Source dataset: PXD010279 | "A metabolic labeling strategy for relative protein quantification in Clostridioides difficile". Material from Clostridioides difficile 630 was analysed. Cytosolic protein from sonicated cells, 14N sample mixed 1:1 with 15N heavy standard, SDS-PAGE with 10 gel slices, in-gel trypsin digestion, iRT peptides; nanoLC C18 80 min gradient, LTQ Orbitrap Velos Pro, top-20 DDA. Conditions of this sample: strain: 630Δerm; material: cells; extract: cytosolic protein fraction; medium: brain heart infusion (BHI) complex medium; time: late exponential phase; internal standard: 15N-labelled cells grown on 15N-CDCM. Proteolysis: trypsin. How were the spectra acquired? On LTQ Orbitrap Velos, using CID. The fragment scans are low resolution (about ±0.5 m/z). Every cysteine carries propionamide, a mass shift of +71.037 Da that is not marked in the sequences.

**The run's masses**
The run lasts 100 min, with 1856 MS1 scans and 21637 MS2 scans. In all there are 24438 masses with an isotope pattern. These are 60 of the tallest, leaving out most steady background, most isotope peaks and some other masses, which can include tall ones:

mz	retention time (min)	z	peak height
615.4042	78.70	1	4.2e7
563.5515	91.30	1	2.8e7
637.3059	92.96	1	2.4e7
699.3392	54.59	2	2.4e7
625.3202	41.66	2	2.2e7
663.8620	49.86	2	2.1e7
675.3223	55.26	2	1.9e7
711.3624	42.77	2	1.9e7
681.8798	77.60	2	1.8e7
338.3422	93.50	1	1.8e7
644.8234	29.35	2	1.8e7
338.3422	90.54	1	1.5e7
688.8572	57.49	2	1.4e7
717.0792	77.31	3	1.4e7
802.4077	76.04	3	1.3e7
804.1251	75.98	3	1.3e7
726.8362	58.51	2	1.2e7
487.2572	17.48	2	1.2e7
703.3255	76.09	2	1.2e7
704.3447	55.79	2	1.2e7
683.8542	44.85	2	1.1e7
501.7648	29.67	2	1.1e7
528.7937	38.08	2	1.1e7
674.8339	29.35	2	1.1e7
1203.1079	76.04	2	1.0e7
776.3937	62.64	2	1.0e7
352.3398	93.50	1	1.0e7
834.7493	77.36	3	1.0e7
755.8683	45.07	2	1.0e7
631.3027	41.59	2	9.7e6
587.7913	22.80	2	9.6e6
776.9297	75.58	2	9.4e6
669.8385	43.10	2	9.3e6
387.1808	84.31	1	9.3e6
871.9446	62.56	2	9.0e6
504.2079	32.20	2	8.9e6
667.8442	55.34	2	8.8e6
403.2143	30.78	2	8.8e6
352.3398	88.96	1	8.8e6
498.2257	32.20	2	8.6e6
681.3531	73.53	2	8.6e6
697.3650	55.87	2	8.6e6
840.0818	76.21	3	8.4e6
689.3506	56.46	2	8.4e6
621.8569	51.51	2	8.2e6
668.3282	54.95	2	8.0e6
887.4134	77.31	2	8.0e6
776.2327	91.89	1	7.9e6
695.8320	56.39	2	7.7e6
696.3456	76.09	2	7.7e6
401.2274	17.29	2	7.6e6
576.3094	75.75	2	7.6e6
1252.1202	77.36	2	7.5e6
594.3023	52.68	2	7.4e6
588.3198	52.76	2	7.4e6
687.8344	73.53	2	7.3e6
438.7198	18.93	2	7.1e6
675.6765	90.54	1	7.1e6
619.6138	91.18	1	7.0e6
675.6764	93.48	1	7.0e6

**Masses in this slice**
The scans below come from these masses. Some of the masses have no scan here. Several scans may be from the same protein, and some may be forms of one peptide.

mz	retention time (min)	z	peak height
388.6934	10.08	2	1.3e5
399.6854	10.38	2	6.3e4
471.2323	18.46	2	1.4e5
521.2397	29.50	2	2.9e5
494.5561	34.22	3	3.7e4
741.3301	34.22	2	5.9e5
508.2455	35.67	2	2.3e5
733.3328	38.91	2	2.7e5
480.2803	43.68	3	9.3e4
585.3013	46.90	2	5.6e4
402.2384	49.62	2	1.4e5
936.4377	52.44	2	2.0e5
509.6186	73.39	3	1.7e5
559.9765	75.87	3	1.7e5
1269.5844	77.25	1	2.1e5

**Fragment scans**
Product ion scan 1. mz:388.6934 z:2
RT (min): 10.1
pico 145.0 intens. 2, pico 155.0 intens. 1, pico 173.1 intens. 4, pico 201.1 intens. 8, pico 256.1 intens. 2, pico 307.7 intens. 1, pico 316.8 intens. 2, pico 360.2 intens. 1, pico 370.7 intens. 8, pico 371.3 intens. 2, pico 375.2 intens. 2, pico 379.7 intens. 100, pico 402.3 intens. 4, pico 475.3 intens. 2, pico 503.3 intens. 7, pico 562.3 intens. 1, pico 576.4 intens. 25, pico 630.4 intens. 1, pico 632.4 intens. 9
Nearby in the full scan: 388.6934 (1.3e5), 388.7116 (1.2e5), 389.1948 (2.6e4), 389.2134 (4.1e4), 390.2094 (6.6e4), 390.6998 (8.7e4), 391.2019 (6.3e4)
Best hit: GSETPTGK
Confidence in the match: 0.99
Other possibilities: none
Protein: Cell wall protein cwp22 (cwp22, Q183E7)
Annotation: 402.3 y4; 503.3 y5; 632.4 y6; 145.0 b2; 375.2 b4; 630.4 b7; 256.1 b3-H2O; 379.7 p-H2O 2+

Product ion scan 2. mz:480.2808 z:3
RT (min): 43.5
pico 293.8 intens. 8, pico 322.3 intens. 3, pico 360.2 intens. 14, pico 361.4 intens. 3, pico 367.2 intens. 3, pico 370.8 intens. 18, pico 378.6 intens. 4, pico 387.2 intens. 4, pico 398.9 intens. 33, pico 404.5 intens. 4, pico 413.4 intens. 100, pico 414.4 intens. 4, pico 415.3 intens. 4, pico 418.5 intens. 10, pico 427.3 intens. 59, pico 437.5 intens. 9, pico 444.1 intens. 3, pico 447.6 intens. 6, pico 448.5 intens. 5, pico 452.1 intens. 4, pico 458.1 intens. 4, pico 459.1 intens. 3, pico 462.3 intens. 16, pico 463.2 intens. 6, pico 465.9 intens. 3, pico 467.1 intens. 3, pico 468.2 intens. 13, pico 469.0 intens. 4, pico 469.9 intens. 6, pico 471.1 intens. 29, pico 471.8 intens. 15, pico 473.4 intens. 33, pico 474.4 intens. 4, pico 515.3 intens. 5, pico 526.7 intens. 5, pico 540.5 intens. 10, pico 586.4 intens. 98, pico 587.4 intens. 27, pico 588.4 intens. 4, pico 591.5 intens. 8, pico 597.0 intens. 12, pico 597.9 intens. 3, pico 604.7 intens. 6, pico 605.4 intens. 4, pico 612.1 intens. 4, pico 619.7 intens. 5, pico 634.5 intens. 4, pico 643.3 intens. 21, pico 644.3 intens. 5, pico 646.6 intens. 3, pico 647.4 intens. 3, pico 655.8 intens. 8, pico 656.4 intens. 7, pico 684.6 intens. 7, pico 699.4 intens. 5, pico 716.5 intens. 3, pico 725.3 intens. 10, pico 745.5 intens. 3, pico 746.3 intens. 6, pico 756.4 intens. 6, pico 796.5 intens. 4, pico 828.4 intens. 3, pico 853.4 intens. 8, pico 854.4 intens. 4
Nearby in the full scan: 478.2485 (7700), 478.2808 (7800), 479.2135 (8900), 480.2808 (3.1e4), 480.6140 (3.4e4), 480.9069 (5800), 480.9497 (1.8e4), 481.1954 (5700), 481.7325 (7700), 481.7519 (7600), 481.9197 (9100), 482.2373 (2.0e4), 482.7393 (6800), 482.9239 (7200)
Best hit: AGEEKQPIILVNK
Confidence in the match: 0.99
Other possibilities: none
Protein: Cell wall protein cwp22 (cwp22, Q183E7)
Annotation: 360.2 y3; 473.4 y4; 586.4 y5; 293.8 y5 2+; 699.4 y6; 796.5 y7; 398.9 y7 2+; 387.2 b4; 515.3 b5; 643.3 b6; 370.8 b7 2+; 853.4 b8; 427.3 b8 2+; 540.5 b10 2+; 474.4 y4 isotope; 587.4 y5 isotope; 644.3 b6 isotope; 854.4 b8 isotope

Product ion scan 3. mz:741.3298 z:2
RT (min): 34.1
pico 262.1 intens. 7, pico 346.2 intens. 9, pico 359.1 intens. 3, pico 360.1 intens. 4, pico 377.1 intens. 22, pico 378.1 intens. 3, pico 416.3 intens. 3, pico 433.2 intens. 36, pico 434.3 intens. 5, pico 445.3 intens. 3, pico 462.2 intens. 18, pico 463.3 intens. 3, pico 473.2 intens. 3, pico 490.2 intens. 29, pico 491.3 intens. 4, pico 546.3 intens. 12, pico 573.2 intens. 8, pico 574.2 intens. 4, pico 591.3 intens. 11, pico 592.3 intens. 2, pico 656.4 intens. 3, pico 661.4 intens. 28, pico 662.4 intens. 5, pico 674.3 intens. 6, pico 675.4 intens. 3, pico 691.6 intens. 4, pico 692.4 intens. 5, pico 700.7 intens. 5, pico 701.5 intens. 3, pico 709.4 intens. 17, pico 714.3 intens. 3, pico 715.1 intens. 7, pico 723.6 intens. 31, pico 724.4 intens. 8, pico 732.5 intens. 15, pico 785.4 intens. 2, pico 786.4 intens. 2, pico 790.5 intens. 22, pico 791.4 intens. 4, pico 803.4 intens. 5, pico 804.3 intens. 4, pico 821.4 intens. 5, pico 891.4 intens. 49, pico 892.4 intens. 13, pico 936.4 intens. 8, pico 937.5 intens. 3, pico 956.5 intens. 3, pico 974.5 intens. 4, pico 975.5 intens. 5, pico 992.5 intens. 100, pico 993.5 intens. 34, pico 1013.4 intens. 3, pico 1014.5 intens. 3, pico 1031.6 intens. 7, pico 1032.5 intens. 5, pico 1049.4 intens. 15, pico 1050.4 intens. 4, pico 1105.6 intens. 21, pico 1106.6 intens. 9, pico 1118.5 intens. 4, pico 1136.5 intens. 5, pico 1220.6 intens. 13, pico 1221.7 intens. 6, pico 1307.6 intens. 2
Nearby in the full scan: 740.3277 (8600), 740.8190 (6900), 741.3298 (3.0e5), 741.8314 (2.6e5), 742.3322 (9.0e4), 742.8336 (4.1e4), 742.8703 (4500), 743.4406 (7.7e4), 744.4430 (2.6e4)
Best hit: M(+15.99)NDITTEDISGNR
Confidence in the match: 0.99
Other possibilities: none
Protein: Cell wall protein cwp22 (cwp22, Q183E7)
Annotation: 346.2 y3; 433.2 y4; 546.3 y5; 661.4 y6; 790.5 y7; 891.4 y8; 992.5 y9; 1105.6 y10; 1220.6 y11; 262.1 b2; 377.1 b3; 490.2 b4; 591.3 b5; 692.4 b6; 821.4 b7; 936.4 b8; 1049.4 b9; 1136.5 b10; 1307.6 b12; 416.3 y4-NH3; 974.5 y9-H2O; 975.5 y9-NH3; 359.1 b3-H2O; 360.1 b3-NH3; 473.2 b4-NH3; 573.2 b5-H2O; 674.3 b6-H2O; 803.4 b7-H2O; 1031.6 b9-H2O; 1118.5 b10-H2O; 462.2 a4; 732.5 p-H2O 2+; 378.1 b3 isotope; 434.3 y4 isotope; 491.3 b4 isotope; 592.3 b5 isotope; 662.4 y6 isotope; 791.4 y7 isotope; 892.4 y8 isotope; 937.5 b8 isotope; 993.5 y9 isotope; 1050.4 b9 isotope; 1106.6 y10 isotope; 1221.7 y11 isotope

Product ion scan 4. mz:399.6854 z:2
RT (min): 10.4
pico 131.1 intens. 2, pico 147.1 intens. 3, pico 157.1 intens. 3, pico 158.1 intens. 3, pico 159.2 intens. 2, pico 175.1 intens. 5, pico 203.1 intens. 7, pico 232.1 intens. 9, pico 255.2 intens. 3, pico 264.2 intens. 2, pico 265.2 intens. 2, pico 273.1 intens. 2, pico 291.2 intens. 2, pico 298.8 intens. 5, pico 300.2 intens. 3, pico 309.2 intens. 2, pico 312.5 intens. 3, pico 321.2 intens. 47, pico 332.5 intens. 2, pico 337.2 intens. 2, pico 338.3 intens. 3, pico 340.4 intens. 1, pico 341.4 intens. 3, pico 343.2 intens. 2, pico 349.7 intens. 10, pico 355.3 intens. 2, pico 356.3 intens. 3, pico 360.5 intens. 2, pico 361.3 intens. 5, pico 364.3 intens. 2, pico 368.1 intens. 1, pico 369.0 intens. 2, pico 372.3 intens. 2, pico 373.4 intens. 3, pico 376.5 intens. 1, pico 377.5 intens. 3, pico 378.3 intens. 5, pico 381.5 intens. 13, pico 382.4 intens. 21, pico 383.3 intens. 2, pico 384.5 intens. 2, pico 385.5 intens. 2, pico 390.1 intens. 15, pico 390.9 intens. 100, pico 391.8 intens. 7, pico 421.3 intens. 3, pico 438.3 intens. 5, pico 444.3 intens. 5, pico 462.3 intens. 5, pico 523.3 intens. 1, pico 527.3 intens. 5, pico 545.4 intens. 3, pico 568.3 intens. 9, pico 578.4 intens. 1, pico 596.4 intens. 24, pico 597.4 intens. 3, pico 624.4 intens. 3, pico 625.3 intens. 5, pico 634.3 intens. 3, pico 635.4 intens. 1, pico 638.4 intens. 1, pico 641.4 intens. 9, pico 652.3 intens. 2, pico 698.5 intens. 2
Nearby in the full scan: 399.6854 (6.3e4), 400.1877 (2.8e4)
Best hit: SDGTYQK
Confidence in the match: 0.85
Other possibilities: none
Protein: Cell wall protein cwp22 (cwp22, Q183E7)
Annotation: 147.1 y1; 438.3 y3; 596.4 y5; 203.1 b2; 361.3 b4; 652.3 b6; 421.3 y3-NH3; 343.2 b4-H2O; 634.3 b6-H2O; 175.1 a2; 232.1 a3; 390.9 p-H2O 2+; 597.4 y5 isotope

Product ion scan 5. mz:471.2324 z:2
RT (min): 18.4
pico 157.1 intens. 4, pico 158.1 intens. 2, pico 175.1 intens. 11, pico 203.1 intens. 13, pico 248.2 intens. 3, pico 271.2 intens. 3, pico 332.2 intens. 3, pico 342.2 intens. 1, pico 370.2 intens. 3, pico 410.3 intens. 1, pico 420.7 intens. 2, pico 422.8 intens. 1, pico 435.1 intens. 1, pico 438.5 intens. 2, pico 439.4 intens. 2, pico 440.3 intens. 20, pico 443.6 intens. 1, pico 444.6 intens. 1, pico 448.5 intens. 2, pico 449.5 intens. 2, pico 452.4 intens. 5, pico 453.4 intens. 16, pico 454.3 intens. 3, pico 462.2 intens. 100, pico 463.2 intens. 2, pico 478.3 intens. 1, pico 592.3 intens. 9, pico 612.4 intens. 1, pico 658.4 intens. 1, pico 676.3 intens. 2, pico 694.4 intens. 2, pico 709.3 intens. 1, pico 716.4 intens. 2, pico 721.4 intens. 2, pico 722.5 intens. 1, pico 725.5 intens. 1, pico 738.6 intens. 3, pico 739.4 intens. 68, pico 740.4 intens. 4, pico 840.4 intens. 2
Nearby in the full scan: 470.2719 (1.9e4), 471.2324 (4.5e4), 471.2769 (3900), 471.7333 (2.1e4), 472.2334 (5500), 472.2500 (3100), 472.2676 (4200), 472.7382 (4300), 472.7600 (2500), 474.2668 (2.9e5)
Best hit: TTFNTETK
Confidence in the match: 0.99
Other possibilities: none
Protein: Cell wall protein cwp22 (cwp22, Q183E7)
Annotation: 248.2 y2; 592.3 y5; 739.4 y6; 370.2 y6 2+; 203.1 b2; 332.2 b3-H2O; 175.1 a2; 462.2 p-H2O 2+; 740.4 y6 isotope

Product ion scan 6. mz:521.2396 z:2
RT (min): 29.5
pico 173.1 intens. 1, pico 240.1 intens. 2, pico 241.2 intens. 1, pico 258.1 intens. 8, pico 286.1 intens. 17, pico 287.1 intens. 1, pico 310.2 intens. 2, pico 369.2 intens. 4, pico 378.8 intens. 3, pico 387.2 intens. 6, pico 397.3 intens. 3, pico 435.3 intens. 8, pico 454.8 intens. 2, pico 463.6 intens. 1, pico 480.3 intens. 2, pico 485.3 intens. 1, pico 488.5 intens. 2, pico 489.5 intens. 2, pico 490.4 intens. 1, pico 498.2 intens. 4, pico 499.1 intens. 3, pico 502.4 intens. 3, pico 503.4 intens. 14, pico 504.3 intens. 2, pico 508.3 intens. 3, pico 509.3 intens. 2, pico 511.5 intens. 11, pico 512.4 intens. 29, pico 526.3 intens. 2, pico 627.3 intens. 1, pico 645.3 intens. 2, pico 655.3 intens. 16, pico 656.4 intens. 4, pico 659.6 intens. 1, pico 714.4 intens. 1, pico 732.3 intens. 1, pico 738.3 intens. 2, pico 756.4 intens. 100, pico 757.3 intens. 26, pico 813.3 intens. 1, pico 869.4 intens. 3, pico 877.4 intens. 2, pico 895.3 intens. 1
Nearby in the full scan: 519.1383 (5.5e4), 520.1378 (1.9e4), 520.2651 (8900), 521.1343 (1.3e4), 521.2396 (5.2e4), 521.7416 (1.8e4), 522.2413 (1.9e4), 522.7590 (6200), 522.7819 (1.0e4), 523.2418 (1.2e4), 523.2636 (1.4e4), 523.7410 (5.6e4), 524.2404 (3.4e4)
Best hit: DGITEESYK
Confidence in the match: 0.99
Other possibilities: none
Protein: Cell wall protein cwp22 (cwp22, Q183E7)
Annotation: 397.3 y3; 655.3 y5; 756.4 y6; 378.8 y6 2+; 869.4 y7; 435.3 y7 2+; 286.1 b3; 387.2 b4; 732.3 b7; 508.3 y4-H2O; 369.2 b4-H2O; 498.2 b5-H2O; 258.1 a3; 512.4 p-H2O 2+; 656.4 y5 isotope; 757.3 y6 isotope

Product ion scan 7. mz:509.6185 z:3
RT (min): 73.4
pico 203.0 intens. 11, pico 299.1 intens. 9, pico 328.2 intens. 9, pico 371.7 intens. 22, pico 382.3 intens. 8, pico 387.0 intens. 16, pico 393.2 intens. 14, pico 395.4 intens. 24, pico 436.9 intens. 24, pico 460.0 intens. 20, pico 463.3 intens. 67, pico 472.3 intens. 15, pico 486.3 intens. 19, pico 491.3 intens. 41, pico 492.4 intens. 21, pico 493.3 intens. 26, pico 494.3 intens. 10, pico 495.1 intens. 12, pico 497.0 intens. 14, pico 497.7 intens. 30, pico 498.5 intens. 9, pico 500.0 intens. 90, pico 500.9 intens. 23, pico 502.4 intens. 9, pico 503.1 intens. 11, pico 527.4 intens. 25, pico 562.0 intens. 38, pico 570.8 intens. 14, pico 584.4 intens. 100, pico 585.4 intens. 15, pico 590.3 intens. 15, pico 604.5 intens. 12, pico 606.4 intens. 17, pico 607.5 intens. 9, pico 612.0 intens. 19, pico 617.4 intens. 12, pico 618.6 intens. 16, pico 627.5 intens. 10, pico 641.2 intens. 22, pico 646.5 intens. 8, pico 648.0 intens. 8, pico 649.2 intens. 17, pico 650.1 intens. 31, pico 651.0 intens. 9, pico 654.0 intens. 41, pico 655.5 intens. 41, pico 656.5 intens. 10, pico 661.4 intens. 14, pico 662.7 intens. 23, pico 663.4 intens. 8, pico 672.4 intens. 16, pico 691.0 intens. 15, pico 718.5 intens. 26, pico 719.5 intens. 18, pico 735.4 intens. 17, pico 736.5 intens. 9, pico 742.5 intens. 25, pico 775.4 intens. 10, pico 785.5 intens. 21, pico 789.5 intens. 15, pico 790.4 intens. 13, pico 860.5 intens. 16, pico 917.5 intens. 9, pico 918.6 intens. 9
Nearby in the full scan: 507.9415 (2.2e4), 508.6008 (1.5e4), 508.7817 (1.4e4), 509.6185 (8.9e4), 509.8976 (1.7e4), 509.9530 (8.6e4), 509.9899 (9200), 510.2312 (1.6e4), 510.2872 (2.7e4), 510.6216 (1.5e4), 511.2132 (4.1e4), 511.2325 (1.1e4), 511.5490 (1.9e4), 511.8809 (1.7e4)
Best hit: SDALVDALSAGPLAVK
Confidence in the match: 0.99
Other possibilities: none
Protein: Cell wall protein cwp22 (cwp22, Q183E7)
Annotation: 527.4 y5; 584.4 y6; 655.5 y7; 742.5 y8; 371.7 y8 2+; 627.5 y13 2+; 203.0 b2; 486.3 b5; 672.4 b7; 785.5 b8; 393.2 b8 2+; 436.9 b9 2+; 472.3 b10 2+; 691.0 b15 2+; 562.0 y12-H2O 2+; 654.0 y14-H2O 2+; 463.3 b10-H2O 2+ or y10 2+; 585.4 y6 isotope; 656.5 y7 isotope

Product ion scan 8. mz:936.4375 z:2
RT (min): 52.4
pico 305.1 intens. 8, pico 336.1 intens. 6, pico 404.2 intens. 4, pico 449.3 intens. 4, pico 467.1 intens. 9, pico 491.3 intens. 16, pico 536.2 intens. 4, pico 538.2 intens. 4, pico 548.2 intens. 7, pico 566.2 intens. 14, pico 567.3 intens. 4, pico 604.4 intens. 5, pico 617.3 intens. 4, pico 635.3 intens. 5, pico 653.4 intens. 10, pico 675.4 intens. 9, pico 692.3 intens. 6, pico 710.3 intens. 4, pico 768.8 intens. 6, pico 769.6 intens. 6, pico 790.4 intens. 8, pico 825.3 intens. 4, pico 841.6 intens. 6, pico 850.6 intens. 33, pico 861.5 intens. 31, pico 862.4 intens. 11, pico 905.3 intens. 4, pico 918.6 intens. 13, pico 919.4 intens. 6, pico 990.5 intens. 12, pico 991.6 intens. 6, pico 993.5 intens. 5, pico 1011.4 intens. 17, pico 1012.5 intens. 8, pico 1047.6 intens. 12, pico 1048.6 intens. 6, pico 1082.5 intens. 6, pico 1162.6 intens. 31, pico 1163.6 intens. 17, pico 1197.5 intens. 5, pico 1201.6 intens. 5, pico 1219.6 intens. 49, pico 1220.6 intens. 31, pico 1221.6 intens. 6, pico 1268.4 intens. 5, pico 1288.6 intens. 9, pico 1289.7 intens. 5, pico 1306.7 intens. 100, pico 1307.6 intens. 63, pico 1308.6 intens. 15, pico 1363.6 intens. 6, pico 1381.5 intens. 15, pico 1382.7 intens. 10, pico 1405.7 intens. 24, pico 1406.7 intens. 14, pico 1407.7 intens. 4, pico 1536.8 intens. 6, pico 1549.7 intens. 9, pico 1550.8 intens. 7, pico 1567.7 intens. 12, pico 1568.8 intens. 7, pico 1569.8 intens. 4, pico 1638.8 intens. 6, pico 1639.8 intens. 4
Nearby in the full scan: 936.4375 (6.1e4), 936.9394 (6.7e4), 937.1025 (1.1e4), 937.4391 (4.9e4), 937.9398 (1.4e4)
Best hit: TAYMVSGN(+0.98)GEADALSVASK
Confidence in the match: 0.98
Other possibilities: none
Protein: Cell wall protein cwp22 (cwp22, Q183E7)
Annotation: 305.1 y3; 404.2 y4; 491.3 y5; 604.4 y6; 675.4 y7; 790.4 y8; 861.5 y9; 990.5 y10; 1047.6 y11; 1162.6 y12; 1219.6 y13; 1306.7 y14; 1405.7 y15; 1536.8 y16; 768.8 y16 2+; 850.6 y17 2+; 336.1 b3; 467.1 b4; 566.2 b5; 653.4 b6; 710.3 b7; 825.3 b8; 1011.4 b10; 1082.5 b11; 1197.5 b12; 1268.4 b13; 1381.5 b14; 1567.7 b16; 1638.8 b17; 1201.6 y13-H2O; 1288.6 y14-H2O; 449.3 b4-H2O; 548.2 b5-H2O; 635.3 b6-H2O; 692.3 b7-H2O; 993.5 b10-H2O; 1363.6 b14-H2O; 1549.7 b16-H2O; 538.2 a5; 567.3 b5 isotope; 862.4 y9 isotope; 991.6 y10 isotope; 1012.5 b10 isotope; 1048.6 y11 isotope; 1163.6 y12 isotope; 1220.6 y13 isotope; 1289.7 y14-H2O isotope; 1307.6 y14 isotope; 1382.7 b14 isotope; 1406.7 y15 isotope; 1568.8 b16 isotope; 1639.8 b17 isotope

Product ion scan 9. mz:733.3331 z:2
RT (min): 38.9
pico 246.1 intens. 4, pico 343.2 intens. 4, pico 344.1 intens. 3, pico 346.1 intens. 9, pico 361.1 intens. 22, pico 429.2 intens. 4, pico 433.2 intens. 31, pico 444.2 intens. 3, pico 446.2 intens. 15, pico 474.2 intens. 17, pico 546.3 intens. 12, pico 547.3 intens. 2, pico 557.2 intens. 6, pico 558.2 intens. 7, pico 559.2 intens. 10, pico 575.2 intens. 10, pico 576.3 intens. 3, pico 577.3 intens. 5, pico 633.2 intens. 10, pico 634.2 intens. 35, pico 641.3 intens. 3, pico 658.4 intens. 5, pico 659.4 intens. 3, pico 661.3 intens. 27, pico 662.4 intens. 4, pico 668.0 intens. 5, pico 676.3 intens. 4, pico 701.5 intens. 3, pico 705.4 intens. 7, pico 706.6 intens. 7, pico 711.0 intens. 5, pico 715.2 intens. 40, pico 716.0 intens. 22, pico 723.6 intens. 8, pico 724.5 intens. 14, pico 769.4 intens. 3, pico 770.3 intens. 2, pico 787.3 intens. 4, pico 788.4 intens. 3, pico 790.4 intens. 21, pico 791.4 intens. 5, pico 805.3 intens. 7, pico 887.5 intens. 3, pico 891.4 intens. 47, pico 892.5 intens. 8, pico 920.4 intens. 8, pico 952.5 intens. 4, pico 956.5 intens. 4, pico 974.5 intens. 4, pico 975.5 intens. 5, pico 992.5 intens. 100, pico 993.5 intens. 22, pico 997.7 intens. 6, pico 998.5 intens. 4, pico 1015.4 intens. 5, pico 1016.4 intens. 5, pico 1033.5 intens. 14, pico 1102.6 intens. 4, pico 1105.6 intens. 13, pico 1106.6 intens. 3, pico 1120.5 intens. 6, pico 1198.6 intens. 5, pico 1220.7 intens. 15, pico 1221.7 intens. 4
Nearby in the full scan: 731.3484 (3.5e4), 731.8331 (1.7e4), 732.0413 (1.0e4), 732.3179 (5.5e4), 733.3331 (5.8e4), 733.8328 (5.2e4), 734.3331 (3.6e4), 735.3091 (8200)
Against scan 3, the neutral mass is about 15.99 Da lighter. Recurring here: scan 3's y4, y5, y6, y7, y8, y9, y10 and y11. Shifted by that mass: scan 3's b2 to 246.1, b3 to 361.1, b4 to 474.2, b5 to 575.2, b6 to 676.3.
Best hit: MNDITTEDISGNR
Confidence in the match: 0.99
Other possibilities: none
Protein: Cell wall protein cwp22 (cwp22, Q183E7)
Annotation: 346.1 y3; 433.2 y4; 546.3 y5; 661.3 y6; 790.4 y7; 891.4 y8; 992.5 y9; 1105.6 y10; 1220.7 y11; 668.0 y12 2+; 246.1 b2; 361.1 b3; 474.2 b4; 575.2 b5; 676.3 b6; 805.3 b7; 920.4 b8; 1033.5 b9; 1120.5 b10; 974.5 y9-H2O; 975.5 y9-NH3; 343.2 b3-H2O; 557.2 b5-H2O; 558.2 b5-NH3; 658.4 b6-H2O; 787.3 b7-H2O; 1015.4 b9-H2O; 1102.6 b10-H2O; 446.2 a4 or y8 2+; 724.5 p-H2O 2+; 576.3 b5 isotope; 662.4 y6 isotope; 791.4 y7 isotope; 892.5 y8 isotope; 993.5 y9 isotope; 1106.6 y10 isotope; 1221.7 y11 isotope

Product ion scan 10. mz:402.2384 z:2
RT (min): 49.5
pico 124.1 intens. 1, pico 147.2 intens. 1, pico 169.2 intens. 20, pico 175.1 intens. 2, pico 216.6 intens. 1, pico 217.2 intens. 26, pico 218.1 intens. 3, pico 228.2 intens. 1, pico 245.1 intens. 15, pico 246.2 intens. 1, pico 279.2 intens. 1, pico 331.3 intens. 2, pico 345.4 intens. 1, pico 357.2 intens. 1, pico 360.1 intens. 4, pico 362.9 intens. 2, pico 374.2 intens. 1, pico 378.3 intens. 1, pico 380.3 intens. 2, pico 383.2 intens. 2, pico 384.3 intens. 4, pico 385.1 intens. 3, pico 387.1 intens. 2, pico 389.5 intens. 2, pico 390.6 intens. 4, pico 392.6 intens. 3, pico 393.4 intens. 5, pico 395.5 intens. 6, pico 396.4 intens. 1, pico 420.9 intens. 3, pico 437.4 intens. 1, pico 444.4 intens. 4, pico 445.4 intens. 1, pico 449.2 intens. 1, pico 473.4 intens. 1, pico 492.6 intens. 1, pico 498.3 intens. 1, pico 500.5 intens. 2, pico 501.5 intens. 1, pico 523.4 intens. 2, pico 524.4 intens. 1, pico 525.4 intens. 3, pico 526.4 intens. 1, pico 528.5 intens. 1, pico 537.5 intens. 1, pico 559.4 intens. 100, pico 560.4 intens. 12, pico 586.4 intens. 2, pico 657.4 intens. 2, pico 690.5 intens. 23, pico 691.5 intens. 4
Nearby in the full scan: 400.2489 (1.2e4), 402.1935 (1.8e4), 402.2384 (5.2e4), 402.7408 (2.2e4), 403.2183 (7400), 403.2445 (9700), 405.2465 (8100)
Best hit: LMDILAK
Confidence in the match: 0.98
Other possibilities: none
Protein: Cell wall protein cwp22 (cwp22, Q183E7)
Annotation: 331.3 y3; 444.4 y4; 559.4 y5; 690.5 y6; 245.1 b2; 360.1 b3; 217.2 a2; 393.4 p-H2O 2+; 445.4 y4 isotope; 560.4 y5 isotope; 691.5 y6 isotope

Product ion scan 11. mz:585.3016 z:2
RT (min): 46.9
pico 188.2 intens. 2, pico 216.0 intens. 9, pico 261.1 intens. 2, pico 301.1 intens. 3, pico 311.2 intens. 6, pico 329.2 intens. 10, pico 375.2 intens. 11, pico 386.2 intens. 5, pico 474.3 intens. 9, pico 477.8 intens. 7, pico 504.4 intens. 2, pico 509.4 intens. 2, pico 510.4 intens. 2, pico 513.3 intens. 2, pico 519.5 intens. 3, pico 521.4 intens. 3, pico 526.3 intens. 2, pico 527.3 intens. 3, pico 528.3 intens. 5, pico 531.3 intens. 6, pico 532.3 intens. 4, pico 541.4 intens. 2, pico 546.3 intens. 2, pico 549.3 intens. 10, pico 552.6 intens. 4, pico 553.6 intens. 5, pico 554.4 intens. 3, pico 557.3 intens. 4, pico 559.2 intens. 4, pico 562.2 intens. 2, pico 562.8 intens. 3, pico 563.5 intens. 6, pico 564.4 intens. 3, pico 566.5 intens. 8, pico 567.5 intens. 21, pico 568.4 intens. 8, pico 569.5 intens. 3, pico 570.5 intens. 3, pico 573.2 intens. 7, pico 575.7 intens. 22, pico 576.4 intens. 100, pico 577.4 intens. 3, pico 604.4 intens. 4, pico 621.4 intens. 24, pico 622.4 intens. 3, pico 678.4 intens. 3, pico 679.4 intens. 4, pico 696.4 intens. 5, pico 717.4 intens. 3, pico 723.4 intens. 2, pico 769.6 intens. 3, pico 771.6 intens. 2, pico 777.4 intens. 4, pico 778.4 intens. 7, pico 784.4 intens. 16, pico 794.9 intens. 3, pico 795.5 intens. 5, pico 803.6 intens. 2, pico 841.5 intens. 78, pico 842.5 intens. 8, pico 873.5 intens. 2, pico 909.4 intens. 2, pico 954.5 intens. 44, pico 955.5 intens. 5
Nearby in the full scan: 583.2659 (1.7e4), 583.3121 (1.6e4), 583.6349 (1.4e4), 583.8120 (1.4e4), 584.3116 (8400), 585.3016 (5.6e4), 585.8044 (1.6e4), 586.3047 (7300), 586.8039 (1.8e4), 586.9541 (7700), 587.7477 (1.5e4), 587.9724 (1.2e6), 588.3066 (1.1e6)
Best hit: NTLGYFVNNK
Confidence in the match: 0.99
Other possibilities: none
Protein: Cell wall protein cwp22 (cwp22, Q183E7)
Annotation: 261.1 y2; 375.2 y3; 474.3 y4; 621.4 y5; 784.4 y6; 841.5 y7; 954.5 y8; 477.8 y8 2+; 528.3 y9 2+; 216.0 b2; 329.2 b3; 386.2 b4; 549.3 b5; 696.4 b6; 795.5 b7; 909.4 b8; 604.4 y5-NH3; 531.3 b5-H2O; 678.4 b6-H2O; 679.4 b6-NH3; 777.4 b7-H2O; 778.4 b7-NH3; 188.2 a2; 301.1 a3; 576.4 p-H2O 2+; 622.4 y5 isotope; 842.5 y7 isotope; 955.5 y8 isotope

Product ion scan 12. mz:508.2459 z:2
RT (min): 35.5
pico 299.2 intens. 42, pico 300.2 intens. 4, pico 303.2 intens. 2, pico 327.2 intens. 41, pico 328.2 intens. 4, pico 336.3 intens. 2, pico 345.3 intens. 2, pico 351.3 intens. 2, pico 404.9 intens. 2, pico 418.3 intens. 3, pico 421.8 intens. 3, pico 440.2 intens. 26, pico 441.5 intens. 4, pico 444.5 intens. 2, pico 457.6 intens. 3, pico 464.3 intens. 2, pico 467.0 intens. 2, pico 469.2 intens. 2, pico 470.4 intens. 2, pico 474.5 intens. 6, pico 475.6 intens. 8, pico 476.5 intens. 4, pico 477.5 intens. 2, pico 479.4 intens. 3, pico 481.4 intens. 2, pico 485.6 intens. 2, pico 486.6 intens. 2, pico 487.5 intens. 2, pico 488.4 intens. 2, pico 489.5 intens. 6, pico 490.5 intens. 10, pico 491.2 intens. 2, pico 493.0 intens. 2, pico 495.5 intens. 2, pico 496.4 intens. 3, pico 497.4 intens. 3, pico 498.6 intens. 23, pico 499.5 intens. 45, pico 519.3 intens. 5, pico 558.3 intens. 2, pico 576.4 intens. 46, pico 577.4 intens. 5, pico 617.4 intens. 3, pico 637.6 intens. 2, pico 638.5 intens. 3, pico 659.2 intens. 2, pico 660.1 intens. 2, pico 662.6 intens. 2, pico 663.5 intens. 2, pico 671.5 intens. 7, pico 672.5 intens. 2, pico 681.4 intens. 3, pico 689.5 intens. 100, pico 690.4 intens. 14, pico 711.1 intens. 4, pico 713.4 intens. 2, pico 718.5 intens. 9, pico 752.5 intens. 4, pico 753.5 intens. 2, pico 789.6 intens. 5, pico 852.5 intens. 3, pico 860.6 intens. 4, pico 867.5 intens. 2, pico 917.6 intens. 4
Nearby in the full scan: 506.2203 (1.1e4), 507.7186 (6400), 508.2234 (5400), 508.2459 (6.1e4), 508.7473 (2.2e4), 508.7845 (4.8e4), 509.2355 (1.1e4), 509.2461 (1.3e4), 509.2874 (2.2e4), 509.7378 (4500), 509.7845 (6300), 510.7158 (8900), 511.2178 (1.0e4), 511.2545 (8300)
Best hit: YYLGTDGAR
Confidence in the match: 0.99
Other possibilities: none
Protein: Cell wall protein cwp22 (cwp22, Q183E7)
Annotation: 303.2 y3; 519.3 y5; 576.4 y6; 689.5 y7; 852.5 y8; 327.2 b2; 440.2 b3; 713.4 b6; 558.3 y6-H2O; 671.5 y7-H2O; 299.2 a2; 499.5 p-H2O 2+; 577.4 y6 isotope; 672.5 y7-H2O isotope; 690.4 y7 isotope

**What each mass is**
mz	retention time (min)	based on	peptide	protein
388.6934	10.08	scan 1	GSETPTGK	cwp22
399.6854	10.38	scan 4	SDGTYQK	cwp22
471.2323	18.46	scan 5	TTFNTETK	cwp22
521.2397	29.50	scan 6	DGITEESYK	cwp22
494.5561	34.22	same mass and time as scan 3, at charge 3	M(+15.99)NDITTEDISGNR	cwp22
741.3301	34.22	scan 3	M(+15.99)NDITTEDISGNR	cwp22
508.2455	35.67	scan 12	YYLGTDGAR	cwp22
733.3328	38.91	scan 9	MNDITTEDISGNR	cwp22
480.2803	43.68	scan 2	AGEEKQPIILVNK	cwp22
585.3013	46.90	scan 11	NTLGYFVNNK	cwp22
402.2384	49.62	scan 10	LMDILAK	cwp22
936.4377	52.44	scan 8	TAYMVSGN(+0.98)GEADALSVASK	cwp22
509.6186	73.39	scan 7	SDALVDALSAGPLAVK	cwp22
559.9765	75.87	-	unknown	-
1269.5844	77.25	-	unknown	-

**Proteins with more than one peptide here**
- Scans 1, 2, 3, 4, 5, 6, 7, 8, 9, 10, 11 and 12: 11 peptides of Cell wall protein cwp22 (cwp22, Q183E7). These scans cover residues 41-50, 63-70, 190-196, 227-235, 436-443, 469-509, 536-548, 579-594 and 638-644 of its 644 residues.